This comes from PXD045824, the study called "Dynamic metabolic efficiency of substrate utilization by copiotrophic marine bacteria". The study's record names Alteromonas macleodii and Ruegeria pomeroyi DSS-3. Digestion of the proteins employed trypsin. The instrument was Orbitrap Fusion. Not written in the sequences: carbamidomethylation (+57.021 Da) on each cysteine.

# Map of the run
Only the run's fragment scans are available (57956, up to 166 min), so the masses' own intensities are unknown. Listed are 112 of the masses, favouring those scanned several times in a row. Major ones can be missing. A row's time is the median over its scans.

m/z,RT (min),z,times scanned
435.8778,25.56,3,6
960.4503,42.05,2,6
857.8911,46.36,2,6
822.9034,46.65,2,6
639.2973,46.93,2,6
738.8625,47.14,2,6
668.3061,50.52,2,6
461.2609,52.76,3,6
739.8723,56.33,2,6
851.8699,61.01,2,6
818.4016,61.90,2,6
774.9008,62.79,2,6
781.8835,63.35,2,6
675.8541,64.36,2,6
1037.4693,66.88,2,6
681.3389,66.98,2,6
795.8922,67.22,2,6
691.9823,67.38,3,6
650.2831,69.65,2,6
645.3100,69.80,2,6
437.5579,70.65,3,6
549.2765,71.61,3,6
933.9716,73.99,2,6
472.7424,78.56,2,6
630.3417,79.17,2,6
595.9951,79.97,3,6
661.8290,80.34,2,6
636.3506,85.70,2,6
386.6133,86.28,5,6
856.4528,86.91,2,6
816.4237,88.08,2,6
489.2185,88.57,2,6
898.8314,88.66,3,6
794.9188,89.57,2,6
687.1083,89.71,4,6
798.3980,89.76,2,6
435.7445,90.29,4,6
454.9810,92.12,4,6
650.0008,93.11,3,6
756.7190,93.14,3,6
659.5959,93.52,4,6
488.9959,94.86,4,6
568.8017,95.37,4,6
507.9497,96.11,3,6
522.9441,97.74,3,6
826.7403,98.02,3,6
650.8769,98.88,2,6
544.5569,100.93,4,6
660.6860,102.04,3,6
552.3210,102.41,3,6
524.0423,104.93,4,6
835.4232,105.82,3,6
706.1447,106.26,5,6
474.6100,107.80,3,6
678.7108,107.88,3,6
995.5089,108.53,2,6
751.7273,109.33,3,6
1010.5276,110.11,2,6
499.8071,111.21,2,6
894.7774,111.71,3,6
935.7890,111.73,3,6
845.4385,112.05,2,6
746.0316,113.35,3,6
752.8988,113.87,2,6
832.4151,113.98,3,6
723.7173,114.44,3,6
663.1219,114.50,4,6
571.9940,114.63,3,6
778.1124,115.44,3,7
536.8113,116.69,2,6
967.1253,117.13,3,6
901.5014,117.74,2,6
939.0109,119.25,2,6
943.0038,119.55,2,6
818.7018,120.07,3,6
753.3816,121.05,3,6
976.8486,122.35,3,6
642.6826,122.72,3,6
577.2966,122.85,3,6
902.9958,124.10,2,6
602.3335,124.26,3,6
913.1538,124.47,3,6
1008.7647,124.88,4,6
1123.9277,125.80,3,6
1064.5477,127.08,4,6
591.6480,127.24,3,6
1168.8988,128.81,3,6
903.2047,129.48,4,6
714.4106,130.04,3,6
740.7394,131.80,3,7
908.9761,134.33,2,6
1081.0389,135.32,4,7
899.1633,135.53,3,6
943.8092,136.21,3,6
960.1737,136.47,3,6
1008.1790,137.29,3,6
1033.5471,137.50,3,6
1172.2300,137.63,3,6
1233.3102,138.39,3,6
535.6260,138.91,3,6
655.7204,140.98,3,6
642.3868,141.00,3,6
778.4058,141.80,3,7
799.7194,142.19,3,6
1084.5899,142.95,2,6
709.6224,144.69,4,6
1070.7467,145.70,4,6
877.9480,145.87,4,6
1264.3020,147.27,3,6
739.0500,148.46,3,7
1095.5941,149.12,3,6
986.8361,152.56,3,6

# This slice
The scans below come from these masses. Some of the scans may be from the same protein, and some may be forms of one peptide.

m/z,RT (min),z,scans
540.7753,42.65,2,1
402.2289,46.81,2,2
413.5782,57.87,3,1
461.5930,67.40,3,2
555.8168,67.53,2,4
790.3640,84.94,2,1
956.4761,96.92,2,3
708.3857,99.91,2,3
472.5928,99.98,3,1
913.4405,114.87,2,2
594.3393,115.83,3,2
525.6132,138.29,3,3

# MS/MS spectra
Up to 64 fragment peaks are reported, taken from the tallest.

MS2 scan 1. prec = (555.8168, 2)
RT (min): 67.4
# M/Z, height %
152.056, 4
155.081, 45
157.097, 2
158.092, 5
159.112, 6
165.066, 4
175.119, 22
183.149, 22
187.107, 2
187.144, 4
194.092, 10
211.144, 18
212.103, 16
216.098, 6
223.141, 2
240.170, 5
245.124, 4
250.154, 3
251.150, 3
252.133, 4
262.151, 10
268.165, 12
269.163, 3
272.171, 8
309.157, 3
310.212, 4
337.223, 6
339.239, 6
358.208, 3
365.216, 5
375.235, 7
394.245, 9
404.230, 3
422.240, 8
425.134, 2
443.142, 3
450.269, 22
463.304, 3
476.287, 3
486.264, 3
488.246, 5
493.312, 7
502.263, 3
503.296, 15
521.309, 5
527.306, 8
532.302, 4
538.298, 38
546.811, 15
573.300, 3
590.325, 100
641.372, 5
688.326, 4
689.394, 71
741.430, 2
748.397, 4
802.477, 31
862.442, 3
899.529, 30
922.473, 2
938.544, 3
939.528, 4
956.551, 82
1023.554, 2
Marked peaks: [(155.081, "b2"), (158.092, "y1-NH3"), (159.112, "internal-VS-CO"), (175.119, "y1"), (183.149, "internal-PL-CO"), (187.107, "internal-VS"), (194.092, "b3-H2O"), (211.144, "internal-PL"), (212.103, "b3"), (216.098, "internal-SQ"), (245.124, "y2-NH3"), (252.133, "internal-PGP"), (262.151, "y2"), (268.165, "internal-GPL"), (309.157, "b4"), (310.212, "internal-PLV"), (358.208, "y3-NH3"), (365.216, "internal-PGPL"), (375.235, "y3"), (394.245, "a5"), (404.230, "b5-H2O"), (422.240, "b5"), (450.269, "y8^2+"), (486.264, "y4-NH3"), (493.312, "a6"), (503.296, "y4"), (521.309, "b6"), (527.306, "y10^2+"), (546.811, "prec-H2O^2+"), (573.300, "y5-NH3"), (590.325, "y5"), (689.394, "y6"), (802.477, "y7"), (899.529, "y8"), (938.544, "y9-H2O"), (939.528, "y9-NH3"), (956.551, "y9")]
Candidates, best first:
#1 GPGPLVSQLSR	99%
From: Universal stress family protein (SPO0386, Q5LXH7)

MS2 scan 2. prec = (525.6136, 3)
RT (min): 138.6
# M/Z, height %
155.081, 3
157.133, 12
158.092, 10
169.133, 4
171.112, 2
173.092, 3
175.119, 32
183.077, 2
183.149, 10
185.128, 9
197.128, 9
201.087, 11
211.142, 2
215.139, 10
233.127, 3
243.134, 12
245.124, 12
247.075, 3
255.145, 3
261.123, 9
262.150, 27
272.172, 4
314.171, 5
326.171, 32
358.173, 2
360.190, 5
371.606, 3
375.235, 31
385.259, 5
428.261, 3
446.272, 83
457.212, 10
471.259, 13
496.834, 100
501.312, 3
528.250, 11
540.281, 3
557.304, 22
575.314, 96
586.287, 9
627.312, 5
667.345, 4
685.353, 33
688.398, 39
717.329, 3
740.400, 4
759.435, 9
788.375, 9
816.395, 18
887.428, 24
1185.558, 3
Marked peaks: [(157.133, "internal-AL-CO"), (158.092, "y1-NH3"), (169.133, "a2"), (173.092, "internal-EA-CO"), (175.119, "y1"), (183.077, "internal-EA-H2O"), (183.149, "internal-PI-CO"), (185.128, "internal-AL"), (197.128, "b2"), (201.087, "internal-EA"), (211.142, "internal-PI"), (215.139, "internal-LE-CO"), (233.127, "internal-PY-CO"), (243.134, "internal-LE"), (245.124, "y2-NH3"), (247.075, "internal-DM"), (261.123, "internal-PY"), (262.150, "y2"), (314.171, "internal-ALE"), (326.171, "internal-PID"), (358.173, "internal-PYP"), (360.190, "b3"), (375.235, "y3"), (428.261, "y4-H2O"), (446.272, "y4"), (457.212, "internal-PIDM"), (471.259, "internal-PYPI"), (528.250, "internal-PIDMA"), (557.304, "y5-H2O"), (575.314, "y5"), (586.287, "internal-PYPID"), (667.345, "b6-H2O"), (685.353, "b6"), (688.398, "y6"), (717.329, "internal-PYPIDM"), (759.435, "y7"), (816.395, "b7"), (887.428, "b8")]
Candidates, best first:
#1 VPYPIDMALEALSR	99%
From: Thiamine pyrophosphate-binding domain protein (SPO2883, Q5LPG5)

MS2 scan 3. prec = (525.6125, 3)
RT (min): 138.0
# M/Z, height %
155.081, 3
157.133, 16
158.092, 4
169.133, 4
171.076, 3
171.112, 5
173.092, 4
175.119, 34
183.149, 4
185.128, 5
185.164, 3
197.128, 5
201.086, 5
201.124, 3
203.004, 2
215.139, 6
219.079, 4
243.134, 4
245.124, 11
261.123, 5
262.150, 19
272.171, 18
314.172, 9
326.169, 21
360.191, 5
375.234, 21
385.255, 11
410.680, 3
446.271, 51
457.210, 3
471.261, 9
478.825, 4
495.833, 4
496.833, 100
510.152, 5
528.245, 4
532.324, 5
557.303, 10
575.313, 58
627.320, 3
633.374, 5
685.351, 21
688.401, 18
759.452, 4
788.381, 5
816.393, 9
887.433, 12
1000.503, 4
Same precursor as scan 2. Shared peaks include that scan's b7, b8, y1, y2, y3, y4, y5 and y6.
Marked peaks: [(157.133, "internal-AL-CO"), (158.092, "y1-NH3"), (169.133, "a2"), (173.092, "internal-EA-CO"), (175.119, "y1"), (185.128, "internal-AL"), (197.128, "b2"), (201.086, "internal-EA"), (201.124, "internal-LS"), (215.139, "internal-LE-CO"), (243.134, "internal-LE"), (245.124, "y2-NH3"), (261.123, "internal-PY"), (262.150, "y2"), (314.172, "internal-ALE"), (326.169, "internal-PID"), (360.191, "b3"), (375.234, "y3"), (446.271, "y4"), (457.210, "internal-PIDM"), (471.261, "internal-PYPI"), (528.245, "internal-PIDMA"), (557.303, "y5-H2O"), (575.313, "y5"), (685.351, "b6"), (688.401, "y6"), (816.393, "b7"), (887.433, "b8")]
Candidates, best first:
#1 VPYPIDMALEALSR	99%
From: Thiamine pyrophosphate-binding domain protein (SPO2883, Q5LPG5)

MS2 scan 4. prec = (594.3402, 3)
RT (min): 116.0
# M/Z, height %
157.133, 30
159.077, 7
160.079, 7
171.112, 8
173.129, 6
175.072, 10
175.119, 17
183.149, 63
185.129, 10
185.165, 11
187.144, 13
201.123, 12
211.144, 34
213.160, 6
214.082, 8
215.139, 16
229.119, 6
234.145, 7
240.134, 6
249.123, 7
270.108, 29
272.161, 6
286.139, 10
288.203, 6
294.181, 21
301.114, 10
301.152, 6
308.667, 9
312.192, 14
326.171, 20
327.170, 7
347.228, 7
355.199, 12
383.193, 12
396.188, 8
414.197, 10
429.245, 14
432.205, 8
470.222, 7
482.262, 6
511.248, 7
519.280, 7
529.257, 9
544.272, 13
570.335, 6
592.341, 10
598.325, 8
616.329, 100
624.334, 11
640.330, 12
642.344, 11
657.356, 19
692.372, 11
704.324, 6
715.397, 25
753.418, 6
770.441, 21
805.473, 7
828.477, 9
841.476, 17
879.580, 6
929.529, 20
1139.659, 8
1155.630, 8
Marked peaks: [(175.072, "b2"), (214.082, "b3-H2O"), (234.145, "y2"), (270.108, "internal-PGD"), (286.139, "internal-GDL"), (294.181, "internal-PIT-H2O"), (301.114, "b4-H2O"), (308.667, "y6^2+"), (312.192, "internal-PIT"), (347.228, "y3"), (355.199, "internal-GSLP"), (383.193, "internal-PGDL"), (414.197, "b5-H2O"), (432.205, "b5"), (470.222, "internal-PGDLS"), (511.248, "b6-H2O"), (519.280, "y5"), (529.257, "b6"), (570.335, "y11^2+"), (598.325, "y6-H2O"), (616.329, "y6"), (624.334, "b7-H2O"), (642.344, "b7"), (715.397, "y7"), (828.477, "y8"), (929.529, "y9"), (1139.659, "y11")]
Candidates, best first:
#1 SSGSLPIPITIVPGDLSK	99%
From: Universal stress family protein (SPO0386, Q5LXH7)

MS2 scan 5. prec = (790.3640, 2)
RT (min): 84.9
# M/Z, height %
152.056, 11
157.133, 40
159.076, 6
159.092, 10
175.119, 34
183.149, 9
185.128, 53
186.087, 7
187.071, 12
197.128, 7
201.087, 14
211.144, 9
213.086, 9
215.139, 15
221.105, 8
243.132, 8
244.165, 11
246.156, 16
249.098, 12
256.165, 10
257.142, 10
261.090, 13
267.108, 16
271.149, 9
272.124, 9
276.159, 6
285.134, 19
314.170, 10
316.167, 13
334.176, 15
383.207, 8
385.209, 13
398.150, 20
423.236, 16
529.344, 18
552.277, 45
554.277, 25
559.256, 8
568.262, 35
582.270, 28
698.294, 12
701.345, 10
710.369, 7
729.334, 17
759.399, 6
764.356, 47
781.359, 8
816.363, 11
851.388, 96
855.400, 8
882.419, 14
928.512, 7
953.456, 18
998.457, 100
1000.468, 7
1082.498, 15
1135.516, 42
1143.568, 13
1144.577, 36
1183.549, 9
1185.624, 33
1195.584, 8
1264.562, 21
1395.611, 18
Marked peaks: [(157.133, "a2"), (175.119, "y1"), (185.128, "b2"), (213.086, "internal-PD"), (249.098, "internal-EH-H2O"), (261.090, "internal-ME"), (267.108, "internal-EH"), (285.134, "internal-HF"), (316.167, "b3"), (398.150, "internal-MEH"), (423.236, "y3"), (552.277, "y4"), (554.277, "a5"), (559.256, "y9-H2O^2+"), (568.262, "y9^2+"), (582.270, "b5"), (701.345, "a6"), (729.334, "b6"), (764.356, "y6"), (781.359, "prec-H2O^2+"), (816.363, "b7"), (851.388, "y7"), (998.457, "y8"), (1135.516, "y9"), (1264.562, "y10"), (1395.611, "y11")]
Candidates, best first:
#1 AIMEHFSPDEFTR	99%
From: Lipid A biosynthesis lauroyl acyltransferase, putative (SPO2310, Q5LR22)

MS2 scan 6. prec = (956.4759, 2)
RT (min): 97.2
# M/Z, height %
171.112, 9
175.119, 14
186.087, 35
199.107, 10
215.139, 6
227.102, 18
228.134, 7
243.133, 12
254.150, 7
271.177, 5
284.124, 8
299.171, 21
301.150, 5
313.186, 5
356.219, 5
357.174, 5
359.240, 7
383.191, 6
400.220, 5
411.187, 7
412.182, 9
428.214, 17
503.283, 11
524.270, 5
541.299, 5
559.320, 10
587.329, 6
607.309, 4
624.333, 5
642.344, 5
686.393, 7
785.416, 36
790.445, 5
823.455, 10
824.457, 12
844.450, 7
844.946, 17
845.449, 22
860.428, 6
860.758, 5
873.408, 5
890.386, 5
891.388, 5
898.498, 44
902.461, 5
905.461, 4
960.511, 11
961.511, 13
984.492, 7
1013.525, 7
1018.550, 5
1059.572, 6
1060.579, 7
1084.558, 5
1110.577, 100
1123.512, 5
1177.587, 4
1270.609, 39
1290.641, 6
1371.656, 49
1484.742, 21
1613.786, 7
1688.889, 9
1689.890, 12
Marked peaks: [(175.119, "y1"), (186.087, "b2"), (199.107, "internal-PE-CO"), (215.139, "internal-LT"), (227.102, "internal-PE"), (228.134, "internal-NL"), (243.133, "internal-LE"), (271.177, "a3"), (299.171, "b3"), (356.219, "internal-LEL"), (357.174, "internal-NLE"), (359.240, "y3"), (400.220, "a4"), (411.187, "b4-NH3"), (428.214, "b4"), (524.270, "b5-NH3"), (541.299, "b5"), (559.320, "y5"), (624.333, "b6-H2O"), (642.344, "b6"), (785.416, "y7"), (898.498, "y8"), (1013.525, "y9"), (1110.577, "y10"), (1270.609, "y11"), (1371.656, "y12"), (1484.742, "y13"), (1613.786, "y14")]
Candidates, best first:
#1 ANLELTCPDLPEAEIAR	99%
From: Lipid A biosynthesis lauroyl acyltransferase, putative (SPO2310, Q5LR22)

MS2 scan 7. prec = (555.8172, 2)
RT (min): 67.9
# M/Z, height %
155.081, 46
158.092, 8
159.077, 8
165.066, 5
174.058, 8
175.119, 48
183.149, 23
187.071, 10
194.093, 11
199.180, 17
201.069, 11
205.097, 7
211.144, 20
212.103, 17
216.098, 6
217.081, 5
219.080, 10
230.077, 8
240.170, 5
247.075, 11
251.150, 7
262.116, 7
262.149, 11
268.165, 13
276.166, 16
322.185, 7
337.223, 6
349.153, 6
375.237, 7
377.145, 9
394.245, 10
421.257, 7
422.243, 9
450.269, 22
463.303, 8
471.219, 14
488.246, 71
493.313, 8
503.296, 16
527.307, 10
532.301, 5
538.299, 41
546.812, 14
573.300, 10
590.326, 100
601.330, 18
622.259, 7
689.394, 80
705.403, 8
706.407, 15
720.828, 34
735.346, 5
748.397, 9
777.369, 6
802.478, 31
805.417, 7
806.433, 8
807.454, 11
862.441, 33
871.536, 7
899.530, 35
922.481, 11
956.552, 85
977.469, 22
Same precursor as scan 1. The peaks in common include that scan's y4, y5, y6, y7, y8, y8^2+, y9 and y10^2+.
Marked peaks: [(155.081, "b2"), (158.092, "y1-NH3"), (175.119, "y1"), (183.149, "internal-PL-CO"), (194.093, "b3-H2O"), (211.144, "internal-PL"), (212.103, "b3"), (216.098, "internal-SQ"), (262.149, "y2"), (268.165, "internal-GPL"), (375.237, "y3"), (394.245, "a5"), (422.243, "b5"), (450.269, "y8^2+"), (503.296, "y4"), (527.307, "y10^2+"), (546.812, "prec-H2O^2+"), (573.300, "y5-NH3"), (590.326, "y5"), (689.394, "y6"), (802.478, "y7"), (899.530, "y8"), (956.552, "y9")]
Candidates, best first:
#1 GPGPLVSQLSR	99%
From: Universal stress family protein (SPO0386, Q5LXH7)

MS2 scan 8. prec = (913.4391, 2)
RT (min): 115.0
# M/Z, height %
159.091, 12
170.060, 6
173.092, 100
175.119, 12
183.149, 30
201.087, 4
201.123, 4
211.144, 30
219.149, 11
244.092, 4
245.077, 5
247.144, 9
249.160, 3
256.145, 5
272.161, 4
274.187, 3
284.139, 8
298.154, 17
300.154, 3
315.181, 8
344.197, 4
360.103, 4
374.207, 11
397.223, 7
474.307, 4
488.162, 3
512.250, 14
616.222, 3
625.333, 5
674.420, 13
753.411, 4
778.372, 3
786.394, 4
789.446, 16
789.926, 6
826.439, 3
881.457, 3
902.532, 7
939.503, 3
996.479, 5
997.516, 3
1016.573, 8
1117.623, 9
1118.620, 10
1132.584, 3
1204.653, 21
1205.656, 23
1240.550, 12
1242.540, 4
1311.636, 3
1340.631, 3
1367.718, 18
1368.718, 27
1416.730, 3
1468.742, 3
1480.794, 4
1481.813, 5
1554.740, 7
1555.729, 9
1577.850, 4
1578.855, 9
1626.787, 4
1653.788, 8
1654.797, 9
Marked peaks: [(159.091, "immonium W"), (173.092, "y2"), (272.161, "y3"), (298.154, "b2-NH3"), (315.181, "b2"), (360.103, "internal-DED"), (397.223, "internal-PWL"), (488.162, "internal-QDED"), (512.250, "internal-PWLD"), (625.333, "internal-PWLDL"), (826.439, "b6"), (939.503, "b7"), (1554.740, "b13"), (1653.788, "b14"), (1654.797, "b14 13C")]
Candidates, best first:
#1 WKPWLDLGAQDEDVPG	90%
From: Lipid A biosynthesis lauroyl acyltransferase, putative (SPO2310, Q5LR22)
Looks chimeric with: VFPLYSTNIDSITVVR [z=2] - y1 175.119, b2 247.144, y2 274.187, b3 344.197, y4 474.307, y6 674.420, y7 789.446, y8 902.532, y9 1016.573, y10 1117.623, y11 1204.653, y12 1367.718, y13 1480.794, y14 1577.850

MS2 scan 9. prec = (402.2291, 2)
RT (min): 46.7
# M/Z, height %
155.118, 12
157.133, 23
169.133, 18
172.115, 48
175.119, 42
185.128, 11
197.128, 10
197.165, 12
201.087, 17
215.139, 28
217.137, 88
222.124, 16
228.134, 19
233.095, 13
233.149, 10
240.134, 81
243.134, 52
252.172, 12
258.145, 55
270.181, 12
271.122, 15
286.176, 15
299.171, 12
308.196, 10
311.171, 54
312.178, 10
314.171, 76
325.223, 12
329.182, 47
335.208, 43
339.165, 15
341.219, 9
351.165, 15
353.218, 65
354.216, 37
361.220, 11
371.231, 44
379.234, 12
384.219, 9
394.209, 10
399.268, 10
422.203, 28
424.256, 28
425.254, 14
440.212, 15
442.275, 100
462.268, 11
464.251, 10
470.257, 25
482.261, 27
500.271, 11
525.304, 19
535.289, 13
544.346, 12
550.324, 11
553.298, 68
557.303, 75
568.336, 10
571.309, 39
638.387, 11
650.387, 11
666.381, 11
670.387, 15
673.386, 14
Marked peaks: [(215.139, "y2-H2O"), (233.149, "y2"), (240.134, "b2-H2O"), (258.145, "b2"), (286.176, "y3-H2O"), (314.171, "internal-LEA"), (353.218, "b3-H2O"), (371.231, "b3"), (482.261, "b4-H2O"), (500.271, "b4"), (553.298, "b5-H2O"), (571.309, "b5"), (666.381, "b6-H2O")]
Candidates, best first:
#1 EKLEAIT	95%
From: Universal stress family protein (SPO0386, Q5LXH7)

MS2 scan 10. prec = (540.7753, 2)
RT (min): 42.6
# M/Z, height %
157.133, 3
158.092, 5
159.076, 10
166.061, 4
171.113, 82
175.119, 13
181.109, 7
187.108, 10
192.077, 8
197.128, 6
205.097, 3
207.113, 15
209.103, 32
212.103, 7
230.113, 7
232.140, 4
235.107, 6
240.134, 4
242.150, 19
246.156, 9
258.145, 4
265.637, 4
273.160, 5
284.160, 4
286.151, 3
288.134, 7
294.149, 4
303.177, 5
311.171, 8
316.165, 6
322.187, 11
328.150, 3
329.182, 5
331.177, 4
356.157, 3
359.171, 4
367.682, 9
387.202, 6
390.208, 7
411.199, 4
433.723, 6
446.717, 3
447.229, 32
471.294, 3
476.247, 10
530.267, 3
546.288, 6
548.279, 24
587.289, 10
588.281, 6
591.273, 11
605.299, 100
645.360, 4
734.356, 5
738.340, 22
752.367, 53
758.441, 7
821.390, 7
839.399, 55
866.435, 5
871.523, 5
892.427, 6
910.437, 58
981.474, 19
Marked peaks: [(158.092, "y1-NH3"), (159.076, "internal-AS"), (171.113, "b2"), (175.119, "y1"), (205.097, "internal-FG"), (207.113, "internal-SF-CO"), (212.103, "internal-AAS-H2O"), (230.113, "internal-AAS"), (232.140, "y2"), (235.107, "internal-SF"), (242.150, "b3"), (265.637, "y6-H2O^2+"), (286.151, "y3-NH3"), (294.149, "y7-H2O^2+"), (303.177, "y3"), (311.171, "b4-H2O"), (329.182, "b4"), (367.682, "y8-H2O^2+"), (390.208, "y4"), (411.199, "y9-H2O^2+"), (446.717, "y10-H2O^2+"), (447.229, "y5"), (476.247, "b5"), (530.267, "y6-H2O"), (548.279, "y6"), (587.289, "y7-H2O"), (605.299, "y7"), (734.356, "y8-H2O"), (752.367, "y8"), (821.390, "y9-H2O"), (839.399, "y9"), (892.427, "y10-H2O"), (910.437, "y10"), (981.474, "y11")]
Candidates, best first:
#1 VAASFGTGSAGR	99%
From: Phenylacetic acid degradation protein, putative (SPO0752, Q5LVF0)
Looks chimeric with: AHIIVVGNEK [z=2] - b2 209.103, b3 322.187, y5 546.288, y6 645.360, y7 758.441, y8 871.523

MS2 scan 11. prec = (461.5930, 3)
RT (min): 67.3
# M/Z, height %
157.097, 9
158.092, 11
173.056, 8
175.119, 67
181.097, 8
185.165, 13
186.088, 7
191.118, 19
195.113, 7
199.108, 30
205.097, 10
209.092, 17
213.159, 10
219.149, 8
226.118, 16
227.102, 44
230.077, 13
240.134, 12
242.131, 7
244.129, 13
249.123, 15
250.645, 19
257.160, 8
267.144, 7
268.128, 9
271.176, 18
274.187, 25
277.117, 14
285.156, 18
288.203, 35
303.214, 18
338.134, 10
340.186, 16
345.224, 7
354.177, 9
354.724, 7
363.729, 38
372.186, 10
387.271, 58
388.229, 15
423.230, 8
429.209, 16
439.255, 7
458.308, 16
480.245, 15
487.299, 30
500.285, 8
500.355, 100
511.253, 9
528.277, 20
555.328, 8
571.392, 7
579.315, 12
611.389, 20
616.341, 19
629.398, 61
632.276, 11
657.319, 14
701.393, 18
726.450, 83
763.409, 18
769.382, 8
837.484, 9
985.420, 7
Marked peaks: [(158.092, "y1-NH3"), (175.119, "y1"), (185.165, "internal-LV-CO"), (186.088, "internal-QG"), (213.159, "internal-LV"), (226.118, "b2-H2O"), (227.102, "b2-NH3"), (244.129, "b2"), (257.160, "internal-KQ"), (271.176, "y2-NH3"), (285.156, "internal-QGV"), (288.203, "y2"), (340.186, "internal-PEL"), (354.177, "b3-H2O"), (354.724, "y6-H2O^2+"), (363.729, "y6^2+"), (372.186, "b3"), (387.271, "y3"), (429.209, "b4"), (439.255, "internal-PELV"), (500.285, "a5"), (500.355, "y4"), (511.253, "b5-NH3"), (528.277, "b5"), (611.389, "y5-H2O"), (629.398, "y5"), (657.319, "b6"), (726.450, "y6"), (837.484, "y7-H2O")]
Candidates, best first:
#1 DKQGVEPELVIR	99%
From: Universal stress family protein (SPO0386, Q5LXH7)
Looks chimeric with: GVFEVVNR [z=2] - b2 157.097, y3 388.229, y4 487.299, y5 616.341, y6 763.409

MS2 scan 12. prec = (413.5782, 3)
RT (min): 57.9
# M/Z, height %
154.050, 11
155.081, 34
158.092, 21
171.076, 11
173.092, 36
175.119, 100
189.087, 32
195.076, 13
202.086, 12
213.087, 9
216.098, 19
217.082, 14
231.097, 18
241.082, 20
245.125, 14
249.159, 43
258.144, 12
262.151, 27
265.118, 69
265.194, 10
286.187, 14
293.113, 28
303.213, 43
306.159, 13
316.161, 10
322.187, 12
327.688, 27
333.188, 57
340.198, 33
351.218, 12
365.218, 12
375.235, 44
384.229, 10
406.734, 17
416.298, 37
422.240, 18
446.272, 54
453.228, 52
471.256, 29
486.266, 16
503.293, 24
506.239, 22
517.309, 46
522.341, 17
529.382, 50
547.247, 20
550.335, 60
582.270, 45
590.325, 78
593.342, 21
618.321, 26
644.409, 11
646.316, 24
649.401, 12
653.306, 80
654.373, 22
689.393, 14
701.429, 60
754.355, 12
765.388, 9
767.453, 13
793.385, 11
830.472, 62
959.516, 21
Compared with scan 7, the neutral mass is about 128.09 Da heavier. Shared peaks include that scan's y1, y2, y3, y4, y5 and y6. Moved by the same mass: scan 7's b3 to 340.198 (b4 here), b5 to 550.335 (b6 here).
Marked peaks: [(158.092, "y1-NH3"), (175.119, "y1"), (245.125, "y2-NH3"), (262.151, "y2"), (322.187, "b4-H2O"), (340.198, "b4"), (365.218, "internal-PGPL"), (375.235, "y3"), (486.266, "y4-NH3"), (503.293, "y4"), (522.341, "a6"), (550.335, "b6"), (590.325, "y5"), (649.401, "b7"), (689.393, "y6")]
Candidates, best first:
#1 KGPGPLVSQLSR	99%
From: Universal stress family protein (SPO0386, Q5LXH7)
Looks chimeric with: IYEEGDLIKR [z=3] - y2 303.213, y3 416.298, y4 529.382, y5 644.409, y6 701.429, y7 830.472, y8 959.516

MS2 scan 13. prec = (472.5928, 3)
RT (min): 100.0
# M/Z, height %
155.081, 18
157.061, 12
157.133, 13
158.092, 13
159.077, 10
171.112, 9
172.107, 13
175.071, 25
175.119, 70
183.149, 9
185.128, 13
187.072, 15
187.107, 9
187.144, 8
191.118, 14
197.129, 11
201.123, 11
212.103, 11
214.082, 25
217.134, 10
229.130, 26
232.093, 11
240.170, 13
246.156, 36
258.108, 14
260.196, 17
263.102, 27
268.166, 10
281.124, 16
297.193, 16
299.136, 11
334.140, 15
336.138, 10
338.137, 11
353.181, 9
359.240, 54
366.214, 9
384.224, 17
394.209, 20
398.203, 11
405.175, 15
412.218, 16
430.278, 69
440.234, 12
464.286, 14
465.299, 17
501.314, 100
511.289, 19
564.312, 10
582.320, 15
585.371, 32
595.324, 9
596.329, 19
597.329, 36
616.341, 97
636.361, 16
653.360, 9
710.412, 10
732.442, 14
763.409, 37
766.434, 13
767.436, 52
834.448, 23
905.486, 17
Marked peaks: [(155.081, "internal-GP"), (157.133, "internal-IA-CO"), (158.092, "y1-NH3"), (159.077, "internal-DA-CO"), (171.112, "internal-GI"), (175.119, "y1"), (185.128, "internal-IA"), (187.072, "internal-DA"), (187.107, "b2"), (212.103, "internal-GPG"), (229.130, "y2-NH3"), (246.156, "y2"), (258.108, "internal-DAA"), (263.102, "internal-FD"), (268.166, "internal-PGI"), (299.136, "internal-SGPG"), (334.140, "internal-AFD"), (359.240, "y3"), (398.203, "b5"), (405.175, "internal-AAFD"), (430.278, "y4"), (501.314, "y5"), (511.289, "b6"), (564.312, "b7-H2O"), (582.320, "b7"), (616.341, "y6"), (653.360, "b8"), (763.409, "y7"), (834.448, "y8"), (905.486, "y9")]
Candidates, best first:
#1 VSGPGIAAFDAAIAR	99%
From: Lipid A biosynthesis lauroyl acyltransferase, putative (SPO2310, Q5LR22)

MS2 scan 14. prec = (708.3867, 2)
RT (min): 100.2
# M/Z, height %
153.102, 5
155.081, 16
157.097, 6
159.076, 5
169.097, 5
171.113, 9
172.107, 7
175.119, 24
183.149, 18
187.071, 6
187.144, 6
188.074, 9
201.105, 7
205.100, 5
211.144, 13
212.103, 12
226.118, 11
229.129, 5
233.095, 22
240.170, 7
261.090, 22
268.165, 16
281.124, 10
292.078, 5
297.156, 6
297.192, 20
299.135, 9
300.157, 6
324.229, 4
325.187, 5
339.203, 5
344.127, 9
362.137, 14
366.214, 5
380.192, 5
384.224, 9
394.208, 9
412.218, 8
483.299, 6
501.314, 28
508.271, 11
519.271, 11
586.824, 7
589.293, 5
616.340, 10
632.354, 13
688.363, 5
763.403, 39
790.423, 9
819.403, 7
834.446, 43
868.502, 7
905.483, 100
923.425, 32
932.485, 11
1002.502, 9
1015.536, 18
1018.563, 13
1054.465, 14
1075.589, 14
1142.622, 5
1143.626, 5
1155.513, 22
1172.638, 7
The same neutral mass as scan 13, at another charge and at about the same time. Shared peaks include scan 13's y1, y5, y6, y7, y8 and y9.
Marked peaks: [(169.097, "b2-H2O"), (175.119, "y1"), (212.103, "internal-GPG"), (226.118, "b3-H2O"), (229.129, "y2-NH3"), (268.165, "internal-PGI"), (299.135, "internal-SGPG"), (325.187, "internal-GPGI"), (339.203, "internal-PGIA"), (380.192, "b5-H2O"), (501.314, "y5"), (586.824, "y12^2+"), (616.340, "y6"), (763.403, "y7"), (834.446, "y8"), (905.483, "y9"), (1018.563, "y10"), (1075.589, "y11"), (1172.638, "y12")]
Candidates, best first:
#1 VSGPGIAAFDAAIAR	99%
From: Lipid A biosynthesis lauroyl acyltransferase, putative (SPO2310, Q5LR22)

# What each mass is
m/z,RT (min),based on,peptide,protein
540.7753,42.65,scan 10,VAASFGTGSAGR,"Phenylacetic acid degradation protein, putative (Q5LVF0)"
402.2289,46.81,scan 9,EKLEAIT,Universal stress family protein (Q5LXH7)
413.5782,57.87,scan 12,KGPGPLVSQLSR,Universal stress family protein (Q5LXH7)
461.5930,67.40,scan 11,DKQGVEPELVIR,Universal stress family protein (Q5LXH7)
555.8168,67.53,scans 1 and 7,GPGPLVSQLSR,Universal stress family protein (Q5LXH7)
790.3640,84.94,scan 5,AIMEHFSPDEFTR,"Lipid A biosynthesis lauroyl acyltransferase, putative (Q5LR22)"
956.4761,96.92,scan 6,ANLELTCPDLPEAEIAR,"Lipid A biosynthesis lauroyl acyltransferase, putative (Q5LR22)"
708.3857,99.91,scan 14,VSGPGIAAFDAAIAR,"Lipid A biosynthesis lauroyl acyltransferase, putative (Q5LR22)"
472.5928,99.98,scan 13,VSGPGIAAFDAAIAR,"Lipid A biosynthesis lauroyl acyltransferase, putative (Q5LR22)"
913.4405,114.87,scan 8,WKPWLDLGAQDEDVPG,"Lipid A biosynthesis lauroyl acyltransferase, putative (Q5LR22)"
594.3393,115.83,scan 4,SSGSLPIPITIVPGDLSK,Universal stress family protein (Q5LXH7)
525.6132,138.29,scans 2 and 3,VPYPIDMALEALSR,Thiamine pyrophosphate-binding domain protein (Q5LPG5)

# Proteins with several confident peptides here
- Scans 1, 4, 7, 9, 11 and 12: 5 peptides of Universal stress family protein (SPO0386, Q5LXH7). These scans cover residues 79-90 and 120-156 of its 156 residues.
- Scans 5, 6, 8, 13 and 14: 4 peptides of Lipid A biosynthesis lauroyl acyltransferase, putative (SPO2310, Q5LR22). These scans cover residues 61-77, 89-101, 108-122 and 293-308 of its 308 residues.